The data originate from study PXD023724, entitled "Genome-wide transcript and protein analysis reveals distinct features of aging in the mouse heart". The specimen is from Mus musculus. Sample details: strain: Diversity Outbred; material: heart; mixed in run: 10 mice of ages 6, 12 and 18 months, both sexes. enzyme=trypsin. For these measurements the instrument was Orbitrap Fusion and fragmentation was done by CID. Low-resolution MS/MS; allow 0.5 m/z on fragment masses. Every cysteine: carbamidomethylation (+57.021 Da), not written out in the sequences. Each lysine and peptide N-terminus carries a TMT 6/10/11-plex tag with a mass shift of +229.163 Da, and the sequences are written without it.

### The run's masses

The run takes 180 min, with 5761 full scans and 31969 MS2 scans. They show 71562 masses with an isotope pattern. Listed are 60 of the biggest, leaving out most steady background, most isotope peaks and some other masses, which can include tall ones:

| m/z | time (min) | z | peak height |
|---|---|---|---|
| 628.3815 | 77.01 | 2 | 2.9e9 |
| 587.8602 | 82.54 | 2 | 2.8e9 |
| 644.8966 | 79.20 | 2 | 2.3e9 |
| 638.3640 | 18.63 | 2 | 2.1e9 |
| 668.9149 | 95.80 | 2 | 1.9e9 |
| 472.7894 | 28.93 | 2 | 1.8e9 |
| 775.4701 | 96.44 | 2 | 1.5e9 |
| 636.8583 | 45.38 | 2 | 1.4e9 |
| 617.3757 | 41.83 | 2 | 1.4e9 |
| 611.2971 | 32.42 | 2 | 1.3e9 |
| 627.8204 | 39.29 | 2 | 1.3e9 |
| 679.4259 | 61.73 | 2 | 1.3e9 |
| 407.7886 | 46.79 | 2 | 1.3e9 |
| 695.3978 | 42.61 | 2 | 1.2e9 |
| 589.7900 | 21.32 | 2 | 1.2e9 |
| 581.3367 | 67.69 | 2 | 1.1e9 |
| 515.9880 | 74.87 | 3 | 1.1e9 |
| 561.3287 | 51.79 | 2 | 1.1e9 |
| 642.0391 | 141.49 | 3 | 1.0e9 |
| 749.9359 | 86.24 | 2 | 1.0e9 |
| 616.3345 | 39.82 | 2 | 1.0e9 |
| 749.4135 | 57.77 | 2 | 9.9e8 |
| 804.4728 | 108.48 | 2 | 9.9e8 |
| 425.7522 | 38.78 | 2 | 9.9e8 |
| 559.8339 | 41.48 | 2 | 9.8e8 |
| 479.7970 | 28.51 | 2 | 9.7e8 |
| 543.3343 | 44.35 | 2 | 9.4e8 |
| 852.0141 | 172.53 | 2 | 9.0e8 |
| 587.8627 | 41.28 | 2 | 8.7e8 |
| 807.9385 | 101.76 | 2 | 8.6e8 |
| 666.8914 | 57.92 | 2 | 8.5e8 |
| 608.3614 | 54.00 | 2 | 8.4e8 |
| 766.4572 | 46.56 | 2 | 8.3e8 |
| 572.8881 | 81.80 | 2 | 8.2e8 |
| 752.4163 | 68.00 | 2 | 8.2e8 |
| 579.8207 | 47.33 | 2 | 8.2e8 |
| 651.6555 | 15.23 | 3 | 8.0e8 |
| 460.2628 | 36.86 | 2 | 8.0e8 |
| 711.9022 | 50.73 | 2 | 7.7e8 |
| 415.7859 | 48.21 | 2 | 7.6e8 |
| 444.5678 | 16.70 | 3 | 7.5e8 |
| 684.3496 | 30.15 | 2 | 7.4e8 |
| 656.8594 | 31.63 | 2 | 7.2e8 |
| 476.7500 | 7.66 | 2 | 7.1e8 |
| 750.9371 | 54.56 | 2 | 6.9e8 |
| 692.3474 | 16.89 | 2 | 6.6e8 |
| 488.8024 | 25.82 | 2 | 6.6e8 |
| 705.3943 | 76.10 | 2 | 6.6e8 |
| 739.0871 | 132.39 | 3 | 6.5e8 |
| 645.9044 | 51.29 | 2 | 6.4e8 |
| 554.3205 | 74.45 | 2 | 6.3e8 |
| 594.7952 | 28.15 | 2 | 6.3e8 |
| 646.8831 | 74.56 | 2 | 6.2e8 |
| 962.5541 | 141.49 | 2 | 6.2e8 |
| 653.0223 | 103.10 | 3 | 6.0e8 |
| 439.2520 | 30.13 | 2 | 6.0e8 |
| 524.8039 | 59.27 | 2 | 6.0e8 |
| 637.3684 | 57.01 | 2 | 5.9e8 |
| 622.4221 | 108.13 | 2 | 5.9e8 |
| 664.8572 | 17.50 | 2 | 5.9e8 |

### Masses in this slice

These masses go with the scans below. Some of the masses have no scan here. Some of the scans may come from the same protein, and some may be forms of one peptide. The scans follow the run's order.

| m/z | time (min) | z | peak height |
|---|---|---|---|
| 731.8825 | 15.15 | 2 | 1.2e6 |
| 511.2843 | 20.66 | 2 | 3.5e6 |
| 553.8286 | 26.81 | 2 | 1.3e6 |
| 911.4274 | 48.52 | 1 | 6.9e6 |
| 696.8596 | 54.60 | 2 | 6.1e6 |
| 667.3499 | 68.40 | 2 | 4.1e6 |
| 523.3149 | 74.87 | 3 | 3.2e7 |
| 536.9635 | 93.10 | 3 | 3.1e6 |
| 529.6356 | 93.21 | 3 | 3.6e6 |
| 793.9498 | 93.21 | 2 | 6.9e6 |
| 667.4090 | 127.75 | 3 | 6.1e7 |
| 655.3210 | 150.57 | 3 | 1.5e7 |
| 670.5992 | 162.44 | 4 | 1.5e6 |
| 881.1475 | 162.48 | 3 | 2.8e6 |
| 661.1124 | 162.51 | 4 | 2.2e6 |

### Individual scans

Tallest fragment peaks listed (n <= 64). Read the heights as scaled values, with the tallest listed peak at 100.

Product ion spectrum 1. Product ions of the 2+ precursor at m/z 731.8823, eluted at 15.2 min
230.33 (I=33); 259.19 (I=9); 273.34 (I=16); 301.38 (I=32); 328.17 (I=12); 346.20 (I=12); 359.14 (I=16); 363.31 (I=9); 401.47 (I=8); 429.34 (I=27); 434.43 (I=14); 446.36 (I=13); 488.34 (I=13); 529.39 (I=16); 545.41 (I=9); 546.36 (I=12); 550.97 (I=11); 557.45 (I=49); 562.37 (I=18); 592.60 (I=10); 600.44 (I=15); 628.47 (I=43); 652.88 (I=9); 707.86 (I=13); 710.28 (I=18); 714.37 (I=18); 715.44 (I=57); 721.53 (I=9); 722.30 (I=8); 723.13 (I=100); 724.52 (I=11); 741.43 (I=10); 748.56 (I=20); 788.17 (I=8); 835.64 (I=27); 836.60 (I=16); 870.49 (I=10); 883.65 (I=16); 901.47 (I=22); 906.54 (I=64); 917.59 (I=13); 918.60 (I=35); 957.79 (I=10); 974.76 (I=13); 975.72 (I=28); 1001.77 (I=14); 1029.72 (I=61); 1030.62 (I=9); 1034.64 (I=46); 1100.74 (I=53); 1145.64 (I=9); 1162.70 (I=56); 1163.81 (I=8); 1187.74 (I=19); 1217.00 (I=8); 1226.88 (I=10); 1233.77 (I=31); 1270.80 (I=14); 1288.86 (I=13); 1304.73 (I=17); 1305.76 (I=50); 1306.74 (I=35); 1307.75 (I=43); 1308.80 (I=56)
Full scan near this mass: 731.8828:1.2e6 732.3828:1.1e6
Peak assignments: 723.13 prec-H2O++, 906.54 y8, 1029.72 b7, 715.44 b5, 1162.70 y10, 1100.74 b8, 557.45 b3, 1034.64 y9, 628.47 b4, 301.38 b1, 835.64 y7, 429.34 b2, 901.47 b6, 748.56 y6, 1187.74 b9, 562.37 y5, 529.39 a3, 883.65 b6-H2O, 273.34 a1, 836.60 y7 iso1, 600.44 a4, 434.43 y4, 1270.80 b10-H2O, 1288.86 b10, 1145.64 y10-NH3, 363.31 y3, 545.41 y5-NH3, 1030.62 b7 iso1, 1163.81 y10 iso1, 401.47 a2
Likeliest peptide: AQQASWQASTR [confident, 99%]
From: Apolipoprotein B-100 (Apob, E9Q414)

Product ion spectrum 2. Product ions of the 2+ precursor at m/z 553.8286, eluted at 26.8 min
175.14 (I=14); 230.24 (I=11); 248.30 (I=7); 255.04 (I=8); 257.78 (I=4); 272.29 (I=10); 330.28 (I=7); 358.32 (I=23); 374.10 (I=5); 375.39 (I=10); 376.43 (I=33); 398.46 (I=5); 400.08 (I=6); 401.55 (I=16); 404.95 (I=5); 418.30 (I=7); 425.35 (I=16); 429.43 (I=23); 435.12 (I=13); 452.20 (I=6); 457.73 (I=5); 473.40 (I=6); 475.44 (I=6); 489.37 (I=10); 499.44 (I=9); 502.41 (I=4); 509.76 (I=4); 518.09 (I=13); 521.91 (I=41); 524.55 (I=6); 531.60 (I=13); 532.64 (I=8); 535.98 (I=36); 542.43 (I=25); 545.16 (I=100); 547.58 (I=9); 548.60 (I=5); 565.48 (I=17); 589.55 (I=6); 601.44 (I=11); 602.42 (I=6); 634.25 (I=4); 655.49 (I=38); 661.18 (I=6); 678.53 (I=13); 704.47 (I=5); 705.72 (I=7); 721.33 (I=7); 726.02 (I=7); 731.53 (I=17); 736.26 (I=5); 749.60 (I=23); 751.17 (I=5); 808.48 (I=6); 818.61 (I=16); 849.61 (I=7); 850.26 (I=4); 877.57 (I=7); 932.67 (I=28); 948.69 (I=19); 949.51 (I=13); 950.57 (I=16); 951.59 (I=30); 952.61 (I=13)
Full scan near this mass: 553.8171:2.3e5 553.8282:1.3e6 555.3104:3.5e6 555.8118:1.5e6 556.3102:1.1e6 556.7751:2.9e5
Peak assignments: 545.16 prec-H2O++, 655.49 b4, 932.67 b6, 542.43 b3, 749.60 y6, 358.32 b1, 429.43 b2, 565.48 y4, 731.53 y6-H2O, 818.61 b5, 175.14 y1, 678.53 y5, 272.29 y2-NH3, 375.39 y6++, 330.28 a1, 524.55 b3-H2O, 452.20 y3
Likeliest peptide: QAILYNR [confident, 99%]
From: NADH-ubiquinone oxidoreductase chain 5 (Mtnd5, P03921)

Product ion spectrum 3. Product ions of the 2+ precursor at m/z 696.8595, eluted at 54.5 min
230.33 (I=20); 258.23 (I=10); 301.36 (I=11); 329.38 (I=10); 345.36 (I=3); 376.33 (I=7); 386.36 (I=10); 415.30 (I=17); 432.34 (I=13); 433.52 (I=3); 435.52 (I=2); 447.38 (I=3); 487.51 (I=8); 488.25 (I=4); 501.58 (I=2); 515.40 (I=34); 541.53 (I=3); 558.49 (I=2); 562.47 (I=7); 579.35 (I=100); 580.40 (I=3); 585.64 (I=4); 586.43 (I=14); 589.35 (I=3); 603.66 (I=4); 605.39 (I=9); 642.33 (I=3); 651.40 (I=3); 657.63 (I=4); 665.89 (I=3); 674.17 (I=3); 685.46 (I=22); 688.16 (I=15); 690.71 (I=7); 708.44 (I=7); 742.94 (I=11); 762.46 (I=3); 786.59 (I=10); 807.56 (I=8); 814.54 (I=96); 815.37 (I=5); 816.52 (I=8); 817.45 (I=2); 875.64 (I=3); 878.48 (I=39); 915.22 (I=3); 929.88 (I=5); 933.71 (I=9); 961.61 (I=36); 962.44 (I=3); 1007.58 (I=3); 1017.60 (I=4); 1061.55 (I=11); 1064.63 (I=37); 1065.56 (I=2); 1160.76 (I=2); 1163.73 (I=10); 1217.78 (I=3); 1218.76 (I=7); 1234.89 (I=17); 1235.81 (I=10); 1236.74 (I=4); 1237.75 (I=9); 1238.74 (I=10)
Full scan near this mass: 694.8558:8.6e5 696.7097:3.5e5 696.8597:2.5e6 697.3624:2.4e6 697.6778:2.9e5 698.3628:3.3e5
Peak assignments: 579.35 y4, 814.54 b6, 878.48 y7, 1064.63 y9, 961.61 b7, 515.40 b3, 685.46 b5, 415.30 y3-NH3, 688.16 prec-H2O++, 586.43 b4, 432.34 y3, 301.36 a1, 786.59 a6, 386.36 b2, 329.38 b1, 807.56 y6, 487.51 a3, 708.44 y5, 1218.76 b9, 815.37 b6 iso1, 580.40 y4 iso1, 962.44 b7 iso1, 433.52 y3 iso1, 1007.58 y8, 558.49 a4, 1065.56 y9 iso1
Likeliest peptide: VGEAVEFPCR [confident, 99%]
From: Butyrophilin-like protein 9 (Btnl9, Q8BJE2)

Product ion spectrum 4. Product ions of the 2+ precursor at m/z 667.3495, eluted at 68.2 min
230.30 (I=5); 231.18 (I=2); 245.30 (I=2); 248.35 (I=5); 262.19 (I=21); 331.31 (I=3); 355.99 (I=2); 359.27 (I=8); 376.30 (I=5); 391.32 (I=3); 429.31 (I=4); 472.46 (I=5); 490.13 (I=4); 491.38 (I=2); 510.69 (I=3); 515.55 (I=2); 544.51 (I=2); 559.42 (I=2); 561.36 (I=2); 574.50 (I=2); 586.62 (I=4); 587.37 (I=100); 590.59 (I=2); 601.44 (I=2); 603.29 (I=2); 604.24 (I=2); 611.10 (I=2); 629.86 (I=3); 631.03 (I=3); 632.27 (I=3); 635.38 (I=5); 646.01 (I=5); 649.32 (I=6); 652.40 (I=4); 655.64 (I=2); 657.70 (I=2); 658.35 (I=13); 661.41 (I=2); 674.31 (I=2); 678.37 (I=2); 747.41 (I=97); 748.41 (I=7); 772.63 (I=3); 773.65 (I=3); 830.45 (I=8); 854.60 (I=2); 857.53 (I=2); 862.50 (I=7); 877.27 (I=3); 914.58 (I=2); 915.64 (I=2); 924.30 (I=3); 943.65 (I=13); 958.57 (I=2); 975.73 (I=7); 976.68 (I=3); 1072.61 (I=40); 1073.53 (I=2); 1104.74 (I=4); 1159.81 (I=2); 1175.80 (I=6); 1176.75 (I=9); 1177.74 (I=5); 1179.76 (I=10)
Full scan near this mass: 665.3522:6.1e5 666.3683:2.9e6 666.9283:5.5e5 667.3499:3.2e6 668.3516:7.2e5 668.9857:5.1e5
Peak assignments: 587.37 b3, 747.41 y6, 1072.61 b7, 262.19 y2, 943.65 b6, 658.35 prec-H2O++, 830.45 b5, 359.27 b1, 862.50 y7, 748.41 y6 iso1, 472.46 b2, 391.32 y3, 331.31 a1, 561.36 y5, 559.42 a3, 1073.53 b7 iso1
Likeliest peptide: ELDWGIESR [confident, 99%]
From: Caspase recruitment domain-containing protein 19 (Card19, Q9D1I2)

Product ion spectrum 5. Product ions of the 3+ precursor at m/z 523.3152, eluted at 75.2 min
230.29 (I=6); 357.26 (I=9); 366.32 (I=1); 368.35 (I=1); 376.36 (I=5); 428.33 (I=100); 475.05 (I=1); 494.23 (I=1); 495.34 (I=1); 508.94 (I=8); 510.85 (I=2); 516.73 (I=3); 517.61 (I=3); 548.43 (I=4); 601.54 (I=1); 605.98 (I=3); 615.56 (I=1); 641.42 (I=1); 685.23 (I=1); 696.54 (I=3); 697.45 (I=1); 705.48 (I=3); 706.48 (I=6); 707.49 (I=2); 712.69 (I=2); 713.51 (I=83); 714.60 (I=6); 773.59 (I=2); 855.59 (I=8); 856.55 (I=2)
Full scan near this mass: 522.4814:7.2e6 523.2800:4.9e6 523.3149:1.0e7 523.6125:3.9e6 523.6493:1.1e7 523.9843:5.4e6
Peak assignments: no assignments
Likeliest peptide: no peptide assigned

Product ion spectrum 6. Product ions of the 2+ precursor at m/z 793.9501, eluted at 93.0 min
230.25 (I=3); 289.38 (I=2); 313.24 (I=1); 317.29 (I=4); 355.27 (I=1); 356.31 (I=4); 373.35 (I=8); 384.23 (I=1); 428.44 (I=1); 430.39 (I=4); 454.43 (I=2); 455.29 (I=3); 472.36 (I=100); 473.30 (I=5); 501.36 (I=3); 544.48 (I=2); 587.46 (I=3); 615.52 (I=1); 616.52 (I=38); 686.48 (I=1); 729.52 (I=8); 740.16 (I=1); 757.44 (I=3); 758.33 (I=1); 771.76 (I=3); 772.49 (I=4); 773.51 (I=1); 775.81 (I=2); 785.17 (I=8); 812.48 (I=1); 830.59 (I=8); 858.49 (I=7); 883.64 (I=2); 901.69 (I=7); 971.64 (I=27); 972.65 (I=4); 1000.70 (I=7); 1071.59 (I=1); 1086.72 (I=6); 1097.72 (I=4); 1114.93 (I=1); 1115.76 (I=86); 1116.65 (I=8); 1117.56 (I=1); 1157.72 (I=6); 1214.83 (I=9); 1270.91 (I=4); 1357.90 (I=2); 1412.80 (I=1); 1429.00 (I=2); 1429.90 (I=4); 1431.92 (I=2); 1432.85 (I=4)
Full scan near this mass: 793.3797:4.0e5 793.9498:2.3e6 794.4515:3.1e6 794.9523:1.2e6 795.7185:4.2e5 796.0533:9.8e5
Peak assignments: 472.36 y4, 1115.76 b9, 616.52 b4, 971.64 y9, 1214.83 b10, 729.52 b5, 830.59 b6, 785.17 prec-H2O++, 373.35 y3, 1116.65 b9 iso1, 901.69 b7, 1000.70 b8, 858.49 y8, 1157.72 y11, 1086.72 y10, 473.30 y4 iso1, 317.29 b1, 356.31 y3-NH3, 430.39 b2, 1097.72 b9-H2O, 1270.91 y12, 501.36 b3, 455.29 y4-NH3, 757.44 y7, 587.46 y5, 454.43 y4-H2O, 883.64 b7-H2O, 758.33 y7 iso1
Likeliest peptide: SLADLTAVDVPTR [confident, 99%]
From: NADH dehydrogenase [ubiquinone] iron-sulfur protein 3, mitochondrial (Ndufs3, Q9DCT2)

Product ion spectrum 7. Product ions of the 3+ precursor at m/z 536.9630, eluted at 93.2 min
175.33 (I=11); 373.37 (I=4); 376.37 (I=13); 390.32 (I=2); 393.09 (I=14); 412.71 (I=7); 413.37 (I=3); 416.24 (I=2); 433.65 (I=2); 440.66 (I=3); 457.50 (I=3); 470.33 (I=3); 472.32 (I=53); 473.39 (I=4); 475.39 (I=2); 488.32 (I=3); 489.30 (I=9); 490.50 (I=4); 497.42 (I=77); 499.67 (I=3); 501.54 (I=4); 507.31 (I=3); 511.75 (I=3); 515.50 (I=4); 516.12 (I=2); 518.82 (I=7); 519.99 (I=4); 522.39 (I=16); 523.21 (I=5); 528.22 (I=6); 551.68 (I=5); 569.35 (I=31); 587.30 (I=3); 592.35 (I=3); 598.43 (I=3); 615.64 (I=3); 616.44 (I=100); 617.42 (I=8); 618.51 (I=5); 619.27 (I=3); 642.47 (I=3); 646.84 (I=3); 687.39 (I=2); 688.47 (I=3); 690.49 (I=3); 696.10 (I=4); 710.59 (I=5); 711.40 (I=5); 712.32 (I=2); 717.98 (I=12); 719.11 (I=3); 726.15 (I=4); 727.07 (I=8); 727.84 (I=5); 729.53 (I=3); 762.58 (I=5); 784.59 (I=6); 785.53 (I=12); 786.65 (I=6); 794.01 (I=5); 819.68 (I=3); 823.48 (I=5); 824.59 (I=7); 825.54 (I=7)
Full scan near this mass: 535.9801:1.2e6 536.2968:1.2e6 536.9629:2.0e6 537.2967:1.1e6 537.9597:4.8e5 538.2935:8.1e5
Compared with scan 6, the neutral mass is about 21.98 Da heavier. The peaks in common include scan 6's b4, b5, y3 and y4.
Peak assignments: 616.44 b4, 497.42 y9++, 472.32 y4, 569.35 b9++, 717.98 b12++, 175.33 y1, 617.42 b4 iso1, 373.37 y3, 729.53 b5
Likeliest peptide: SLADLTAVDVPTR and a sodium ion in place of a proton (+21.982 Da), position not fixed by the fragments [probable, 90%]
From: NADH dehydrogenase [ubiquinone] iron-sulfur protein 3, mitochondrial (Ndufs3, Q9DCT2)

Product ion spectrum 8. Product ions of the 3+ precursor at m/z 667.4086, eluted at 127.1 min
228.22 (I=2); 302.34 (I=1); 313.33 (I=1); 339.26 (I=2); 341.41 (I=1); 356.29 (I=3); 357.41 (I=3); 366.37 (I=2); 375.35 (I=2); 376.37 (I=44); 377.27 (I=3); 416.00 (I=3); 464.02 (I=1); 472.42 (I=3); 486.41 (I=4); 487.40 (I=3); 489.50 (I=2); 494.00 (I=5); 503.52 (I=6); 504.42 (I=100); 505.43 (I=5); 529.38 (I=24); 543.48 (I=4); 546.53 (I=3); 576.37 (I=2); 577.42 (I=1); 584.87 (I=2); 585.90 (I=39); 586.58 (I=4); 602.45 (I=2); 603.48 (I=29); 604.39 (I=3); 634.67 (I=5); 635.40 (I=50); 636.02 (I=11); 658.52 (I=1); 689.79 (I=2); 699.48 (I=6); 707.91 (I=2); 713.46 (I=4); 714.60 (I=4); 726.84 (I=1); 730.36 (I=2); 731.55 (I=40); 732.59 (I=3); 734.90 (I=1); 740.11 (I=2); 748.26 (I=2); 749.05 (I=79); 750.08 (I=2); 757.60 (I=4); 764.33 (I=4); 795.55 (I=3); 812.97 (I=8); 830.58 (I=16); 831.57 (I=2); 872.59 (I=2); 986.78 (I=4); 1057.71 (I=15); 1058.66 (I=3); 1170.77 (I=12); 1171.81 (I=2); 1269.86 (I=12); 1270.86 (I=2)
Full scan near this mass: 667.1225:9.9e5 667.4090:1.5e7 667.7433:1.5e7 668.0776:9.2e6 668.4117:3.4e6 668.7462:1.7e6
Peak assignments: 504.42 y2, 749.05 b13++, 635.40 b11++, 376.37 y1, 731.55 y4, 585.90 b10++, 603.48 y3, 529.38 b9++, 830.58 y5, 1057.71 b9, 1170.77 b10, 1269.86 b11, 812.97 b14++, 699.48 b12++, 505.43 y2 iso1, 494.00 b8++, 714.60 y4-NH3, 543.48 b3, 486.41 y2-H2O, 757.60 b5, 713.46 y4-H2O, 986.78 b8, 377.27 y1 iso1, 416.00 y5++, 1058.66 b9 iso1, 732.59 y4 iso1, 472.42 y6++, 604.39 y3 iso1, 872.59 b6, 1270.86 b11 iso1, 366.37 y4++, 1171.81 b10 iso1, 831.57 y5 iso1
Likeliest peptide: SIITLDGGALVQVQK [confident, 99%]
From: Fatty acid-binding protein, adipocyte (Fabp4, P04117)

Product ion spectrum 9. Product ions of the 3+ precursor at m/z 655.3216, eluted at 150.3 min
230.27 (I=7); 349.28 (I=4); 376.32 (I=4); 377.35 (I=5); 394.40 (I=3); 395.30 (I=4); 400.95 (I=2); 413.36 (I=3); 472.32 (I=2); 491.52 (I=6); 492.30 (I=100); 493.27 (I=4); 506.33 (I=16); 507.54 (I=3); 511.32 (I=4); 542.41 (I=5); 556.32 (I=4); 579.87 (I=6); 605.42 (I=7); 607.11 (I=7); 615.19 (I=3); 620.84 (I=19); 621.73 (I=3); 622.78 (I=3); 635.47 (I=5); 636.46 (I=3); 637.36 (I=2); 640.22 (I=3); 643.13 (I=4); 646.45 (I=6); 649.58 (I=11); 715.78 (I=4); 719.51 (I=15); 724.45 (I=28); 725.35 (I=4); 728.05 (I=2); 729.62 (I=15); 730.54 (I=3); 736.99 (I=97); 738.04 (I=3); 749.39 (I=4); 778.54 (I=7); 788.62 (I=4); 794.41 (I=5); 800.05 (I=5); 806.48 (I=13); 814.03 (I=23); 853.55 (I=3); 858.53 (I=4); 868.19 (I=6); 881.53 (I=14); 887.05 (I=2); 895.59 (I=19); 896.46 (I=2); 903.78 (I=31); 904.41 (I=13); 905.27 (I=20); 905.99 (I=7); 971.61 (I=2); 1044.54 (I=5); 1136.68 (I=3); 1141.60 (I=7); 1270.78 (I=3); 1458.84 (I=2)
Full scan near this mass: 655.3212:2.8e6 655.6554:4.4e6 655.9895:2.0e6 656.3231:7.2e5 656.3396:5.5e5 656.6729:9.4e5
Peak assignments: 492.30 b2, 736.99 y12++, 903.78 b6, 724.45 y6, 814.03 b12++, 620.84 b8++, 895.59 b13++, 506.33 y4, 719.51 b4, 729.62 b10++, 806.48 b5, 649.58 prec-H2O+++, 605.42 b3, 1141.60 y9-NH3, 579.87 y9++, 1044.54 y8-NH3, 377.35 b1, 635.47 y5-H2O, 794.41 y13++, 725.35 y6 iso1, 349.28 a1, 493.27 b2 iso1, 1458.84 b10
Likeliest peptide: FDLNSPWEAFPAYR with a sodium ion in place of a proton (+21.982 Da) (unlocalised) [probable, 90%]
From: NADH dehydrogenase [ubiquinone] iron-sulfur protein 3, mitochondrial (Ndufs3, Q9DCT2)

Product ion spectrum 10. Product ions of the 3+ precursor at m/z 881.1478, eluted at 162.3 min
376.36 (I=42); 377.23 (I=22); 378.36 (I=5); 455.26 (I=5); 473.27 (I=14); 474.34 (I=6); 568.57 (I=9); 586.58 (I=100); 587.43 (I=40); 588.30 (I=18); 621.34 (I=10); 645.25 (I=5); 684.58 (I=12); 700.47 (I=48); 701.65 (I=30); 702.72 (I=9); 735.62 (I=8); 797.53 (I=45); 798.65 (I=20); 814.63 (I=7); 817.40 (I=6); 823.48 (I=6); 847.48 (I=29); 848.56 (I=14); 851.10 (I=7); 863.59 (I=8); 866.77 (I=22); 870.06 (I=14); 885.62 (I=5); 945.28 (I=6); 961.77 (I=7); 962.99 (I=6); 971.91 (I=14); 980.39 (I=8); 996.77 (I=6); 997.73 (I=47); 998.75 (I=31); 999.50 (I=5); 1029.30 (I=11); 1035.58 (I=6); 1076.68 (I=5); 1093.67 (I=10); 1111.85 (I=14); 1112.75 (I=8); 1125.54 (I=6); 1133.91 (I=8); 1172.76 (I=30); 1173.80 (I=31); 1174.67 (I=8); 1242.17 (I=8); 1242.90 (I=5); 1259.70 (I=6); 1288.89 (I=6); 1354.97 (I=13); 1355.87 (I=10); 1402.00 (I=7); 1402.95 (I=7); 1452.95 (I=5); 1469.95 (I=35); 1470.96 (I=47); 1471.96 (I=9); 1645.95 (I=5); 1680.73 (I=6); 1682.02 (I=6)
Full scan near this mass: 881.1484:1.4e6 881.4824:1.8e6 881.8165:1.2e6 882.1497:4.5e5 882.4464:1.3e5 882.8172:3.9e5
Peak assignments: 586.58 y3, 700.47 y4, 997.73 b7, 797.53 b5, 376.36 y1, 587.43 y3 iso1, 1469.95 b11, 998.75 b7 iso1, 1172.76 y8, 847.48 y5, 866.77 b6-H2O, 798.65 b5 iso1, 848.56 y5 iso1, 1111.85 b8, 971.91 b15++, 1354.97 b10, 684.58 b4, 621.34 b9++, 1093.67 b8-H2O, 1355.87 b10 iso1, 568.57 y3-H2O, 735.62 b11++, 1112.75 b8 iso1, 1402.95 y10 iso1, 1402.00 y10, 1682.02 b13, 1452.95 b11-NH3
Likeliest peptide: FPPLISINENDPDLM[+15.9949]NPIK [confident, 99%]
From: NADH-ubiquinone oxidoreductase chain 5 (Mtnd5, P03921)

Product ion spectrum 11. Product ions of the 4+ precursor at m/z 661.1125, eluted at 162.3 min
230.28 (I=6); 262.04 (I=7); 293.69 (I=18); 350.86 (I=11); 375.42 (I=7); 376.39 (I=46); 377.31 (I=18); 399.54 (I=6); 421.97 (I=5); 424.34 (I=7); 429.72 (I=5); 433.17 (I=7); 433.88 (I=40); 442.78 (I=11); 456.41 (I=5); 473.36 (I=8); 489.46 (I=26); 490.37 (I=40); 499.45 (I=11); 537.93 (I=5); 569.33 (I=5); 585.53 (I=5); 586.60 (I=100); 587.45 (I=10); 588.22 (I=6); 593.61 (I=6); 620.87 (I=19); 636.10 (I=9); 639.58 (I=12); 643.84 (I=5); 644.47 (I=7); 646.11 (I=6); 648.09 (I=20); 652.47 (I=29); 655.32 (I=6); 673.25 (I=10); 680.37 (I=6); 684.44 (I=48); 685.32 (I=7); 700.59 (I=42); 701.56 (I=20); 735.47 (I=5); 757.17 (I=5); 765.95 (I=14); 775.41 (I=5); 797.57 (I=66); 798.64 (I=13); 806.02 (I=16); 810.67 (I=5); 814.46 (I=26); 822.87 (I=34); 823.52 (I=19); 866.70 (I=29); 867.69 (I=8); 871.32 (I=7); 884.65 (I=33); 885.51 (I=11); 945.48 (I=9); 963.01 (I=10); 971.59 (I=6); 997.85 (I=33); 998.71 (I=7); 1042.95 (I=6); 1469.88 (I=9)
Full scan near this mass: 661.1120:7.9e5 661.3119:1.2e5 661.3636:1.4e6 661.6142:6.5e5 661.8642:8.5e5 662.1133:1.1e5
Same neutral mass as scan 10, at another charge and at about the same time. The peaks in common include scan 10's b7, b9++, b11, b11++, b15++, y1, y3 and y4.
Peak assignments: 586.60 y3, 797.57 b5, 684.44 b4, 376.39 y1, 700.59 y4, 822.87 y12++, 997.85 b7, 884.65 b6, 866.70 b6-H2O, 489.46 y2, 620.87 b9++, 765.95 y11++, 798.64 b5 iso1, 885.51 b6 iso1, 499.45 b7++, 350.86 y4++, 587.45 y3 iso1, 1469.88 b11, 867.69 b6-H2O iso1, 424.34 y5++, 998.71 b7 iso1, 644.47 y9++, 685.32 b4 iso1, 971.59 b15++, 757.17 y11-H2O++, 456.41 b2-H2O, 735.47 b11++
Likeliest peptide: FPPLISINENDPDLM[+15.9949]NPIK [confident, 99%]
From: NADH-ubiquinone oxidoreductase chain 5 (Mtnd5, P03921)

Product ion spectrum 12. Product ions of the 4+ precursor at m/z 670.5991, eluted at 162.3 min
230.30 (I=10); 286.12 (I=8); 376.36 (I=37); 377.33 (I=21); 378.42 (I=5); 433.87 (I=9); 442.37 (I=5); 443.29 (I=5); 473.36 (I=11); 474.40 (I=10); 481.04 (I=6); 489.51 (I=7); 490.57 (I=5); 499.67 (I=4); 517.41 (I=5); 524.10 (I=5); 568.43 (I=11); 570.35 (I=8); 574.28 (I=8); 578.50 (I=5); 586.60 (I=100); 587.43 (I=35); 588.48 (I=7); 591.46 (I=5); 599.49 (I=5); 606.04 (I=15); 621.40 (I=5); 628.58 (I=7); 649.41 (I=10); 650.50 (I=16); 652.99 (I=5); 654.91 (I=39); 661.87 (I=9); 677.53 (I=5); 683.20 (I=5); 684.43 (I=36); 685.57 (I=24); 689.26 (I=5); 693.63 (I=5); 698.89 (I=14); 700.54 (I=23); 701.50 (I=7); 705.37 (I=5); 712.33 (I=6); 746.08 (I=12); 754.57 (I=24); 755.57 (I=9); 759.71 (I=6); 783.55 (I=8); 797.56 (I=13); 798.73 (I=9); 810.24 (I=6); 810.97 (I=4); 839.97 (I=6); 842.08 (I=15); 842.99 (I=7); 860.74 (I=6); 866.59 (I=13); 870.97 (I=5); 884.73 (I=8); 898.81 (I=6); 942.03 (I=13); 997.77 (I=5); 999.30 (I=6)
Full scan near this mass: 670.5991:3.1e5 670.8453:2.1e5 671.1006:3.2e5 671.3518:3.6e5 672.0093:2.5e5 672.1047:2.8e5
Against scan 10, this peptide measures about 37.95 Da heavier. Recurring here: that scan's b4, b5, b7, y1, y3 and y4.
Peak assignments: 586.60 y3, 376.36 y1, 684.43 b4, 587.43 y3 iso1, 700.54 y4, 842.08 y12++, 606.04 y8++, 797.56 b5, 942.03 y14++, 866.59 b6-H2O, 568.43 y3-H2O, 884.73 b6, 489.51 y2, 701.50 y4 iso1, 997.77 b7
Likeliest peptide: FPPLISINENDPDLM[+15.9949]NPIK with a calcium ion in place of two protons (+37.947 Da) (unlocalised) [probable, 90%]
From: NADH-ubiquinone oxidoreductase chain 5 (Mtnd5, P03921)

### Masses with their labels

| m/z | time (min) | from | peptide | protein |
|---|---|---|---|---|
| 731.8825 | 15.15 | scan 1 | AQQASWQASTR | Apob |
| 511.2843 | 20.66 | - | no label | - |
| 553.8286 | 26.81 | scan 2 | QAILYNR | Mtnd5 |
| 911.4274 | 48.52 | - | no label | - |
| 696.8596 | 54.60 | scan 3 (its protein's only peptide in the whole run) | VGEAVEFPCR | Btnl9 (rests on one peptide) |
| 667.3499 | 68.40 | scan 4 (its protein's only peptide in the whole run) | ELDWGIESR | Card19 (rests on one peptide) |
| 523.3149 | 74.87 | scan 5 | no label | - |
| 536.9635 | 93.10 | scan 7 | SLADLTAVDVPTR plus a sodium ion in place of a proton (+21.982 Da), site not determined | Ndufs3 |
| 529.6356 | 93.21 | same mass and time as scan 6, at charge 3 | SLADLTAVDVPTR | Ndufs3 |
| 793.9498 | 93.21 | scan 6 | SLADLTAVDVPTR | Ndufs3 |
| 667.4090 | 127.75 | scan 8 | SIITLDGGALVQVQK | Fabp4 |
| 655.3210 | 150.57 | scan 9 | FDLNSPWEAFPAYR + a sodium ion in place of a proton (+21.982 Da) (site open) | Ndufs3 |
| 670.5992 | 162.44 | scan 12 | FPPLISINENDPDLM[+15.9949]NPIK, carrying a calcium ion in place of two protons (+37.947 Da) at an undetermined site | Mtnd5 |
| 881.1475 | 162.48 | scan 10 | FPPLISINENDPDLM[+15.9949]NPIK | Mtnd5 |
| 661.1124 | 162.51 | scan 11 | FPPLISINENDPDLM[+15.9949]NPIK | Mtnd5 |

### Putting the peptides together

- Scans 2, 10, 11 and 12: 2 peptides of NADH-ubiquinone oxidoreductase chain 5 (Mtnd5, P03921). These scans cover residues 170-176 and 437-455 of its 607 residues.
- Scans 6, 7 and 9: 2 peptides of NADH dehydrogenase [ubiquinone] iron-sulfur protein 3, mitochondrial (Ndufs3, Q9DCT2). These scans cover residues 109-121 and 232-245 of its 263 residues.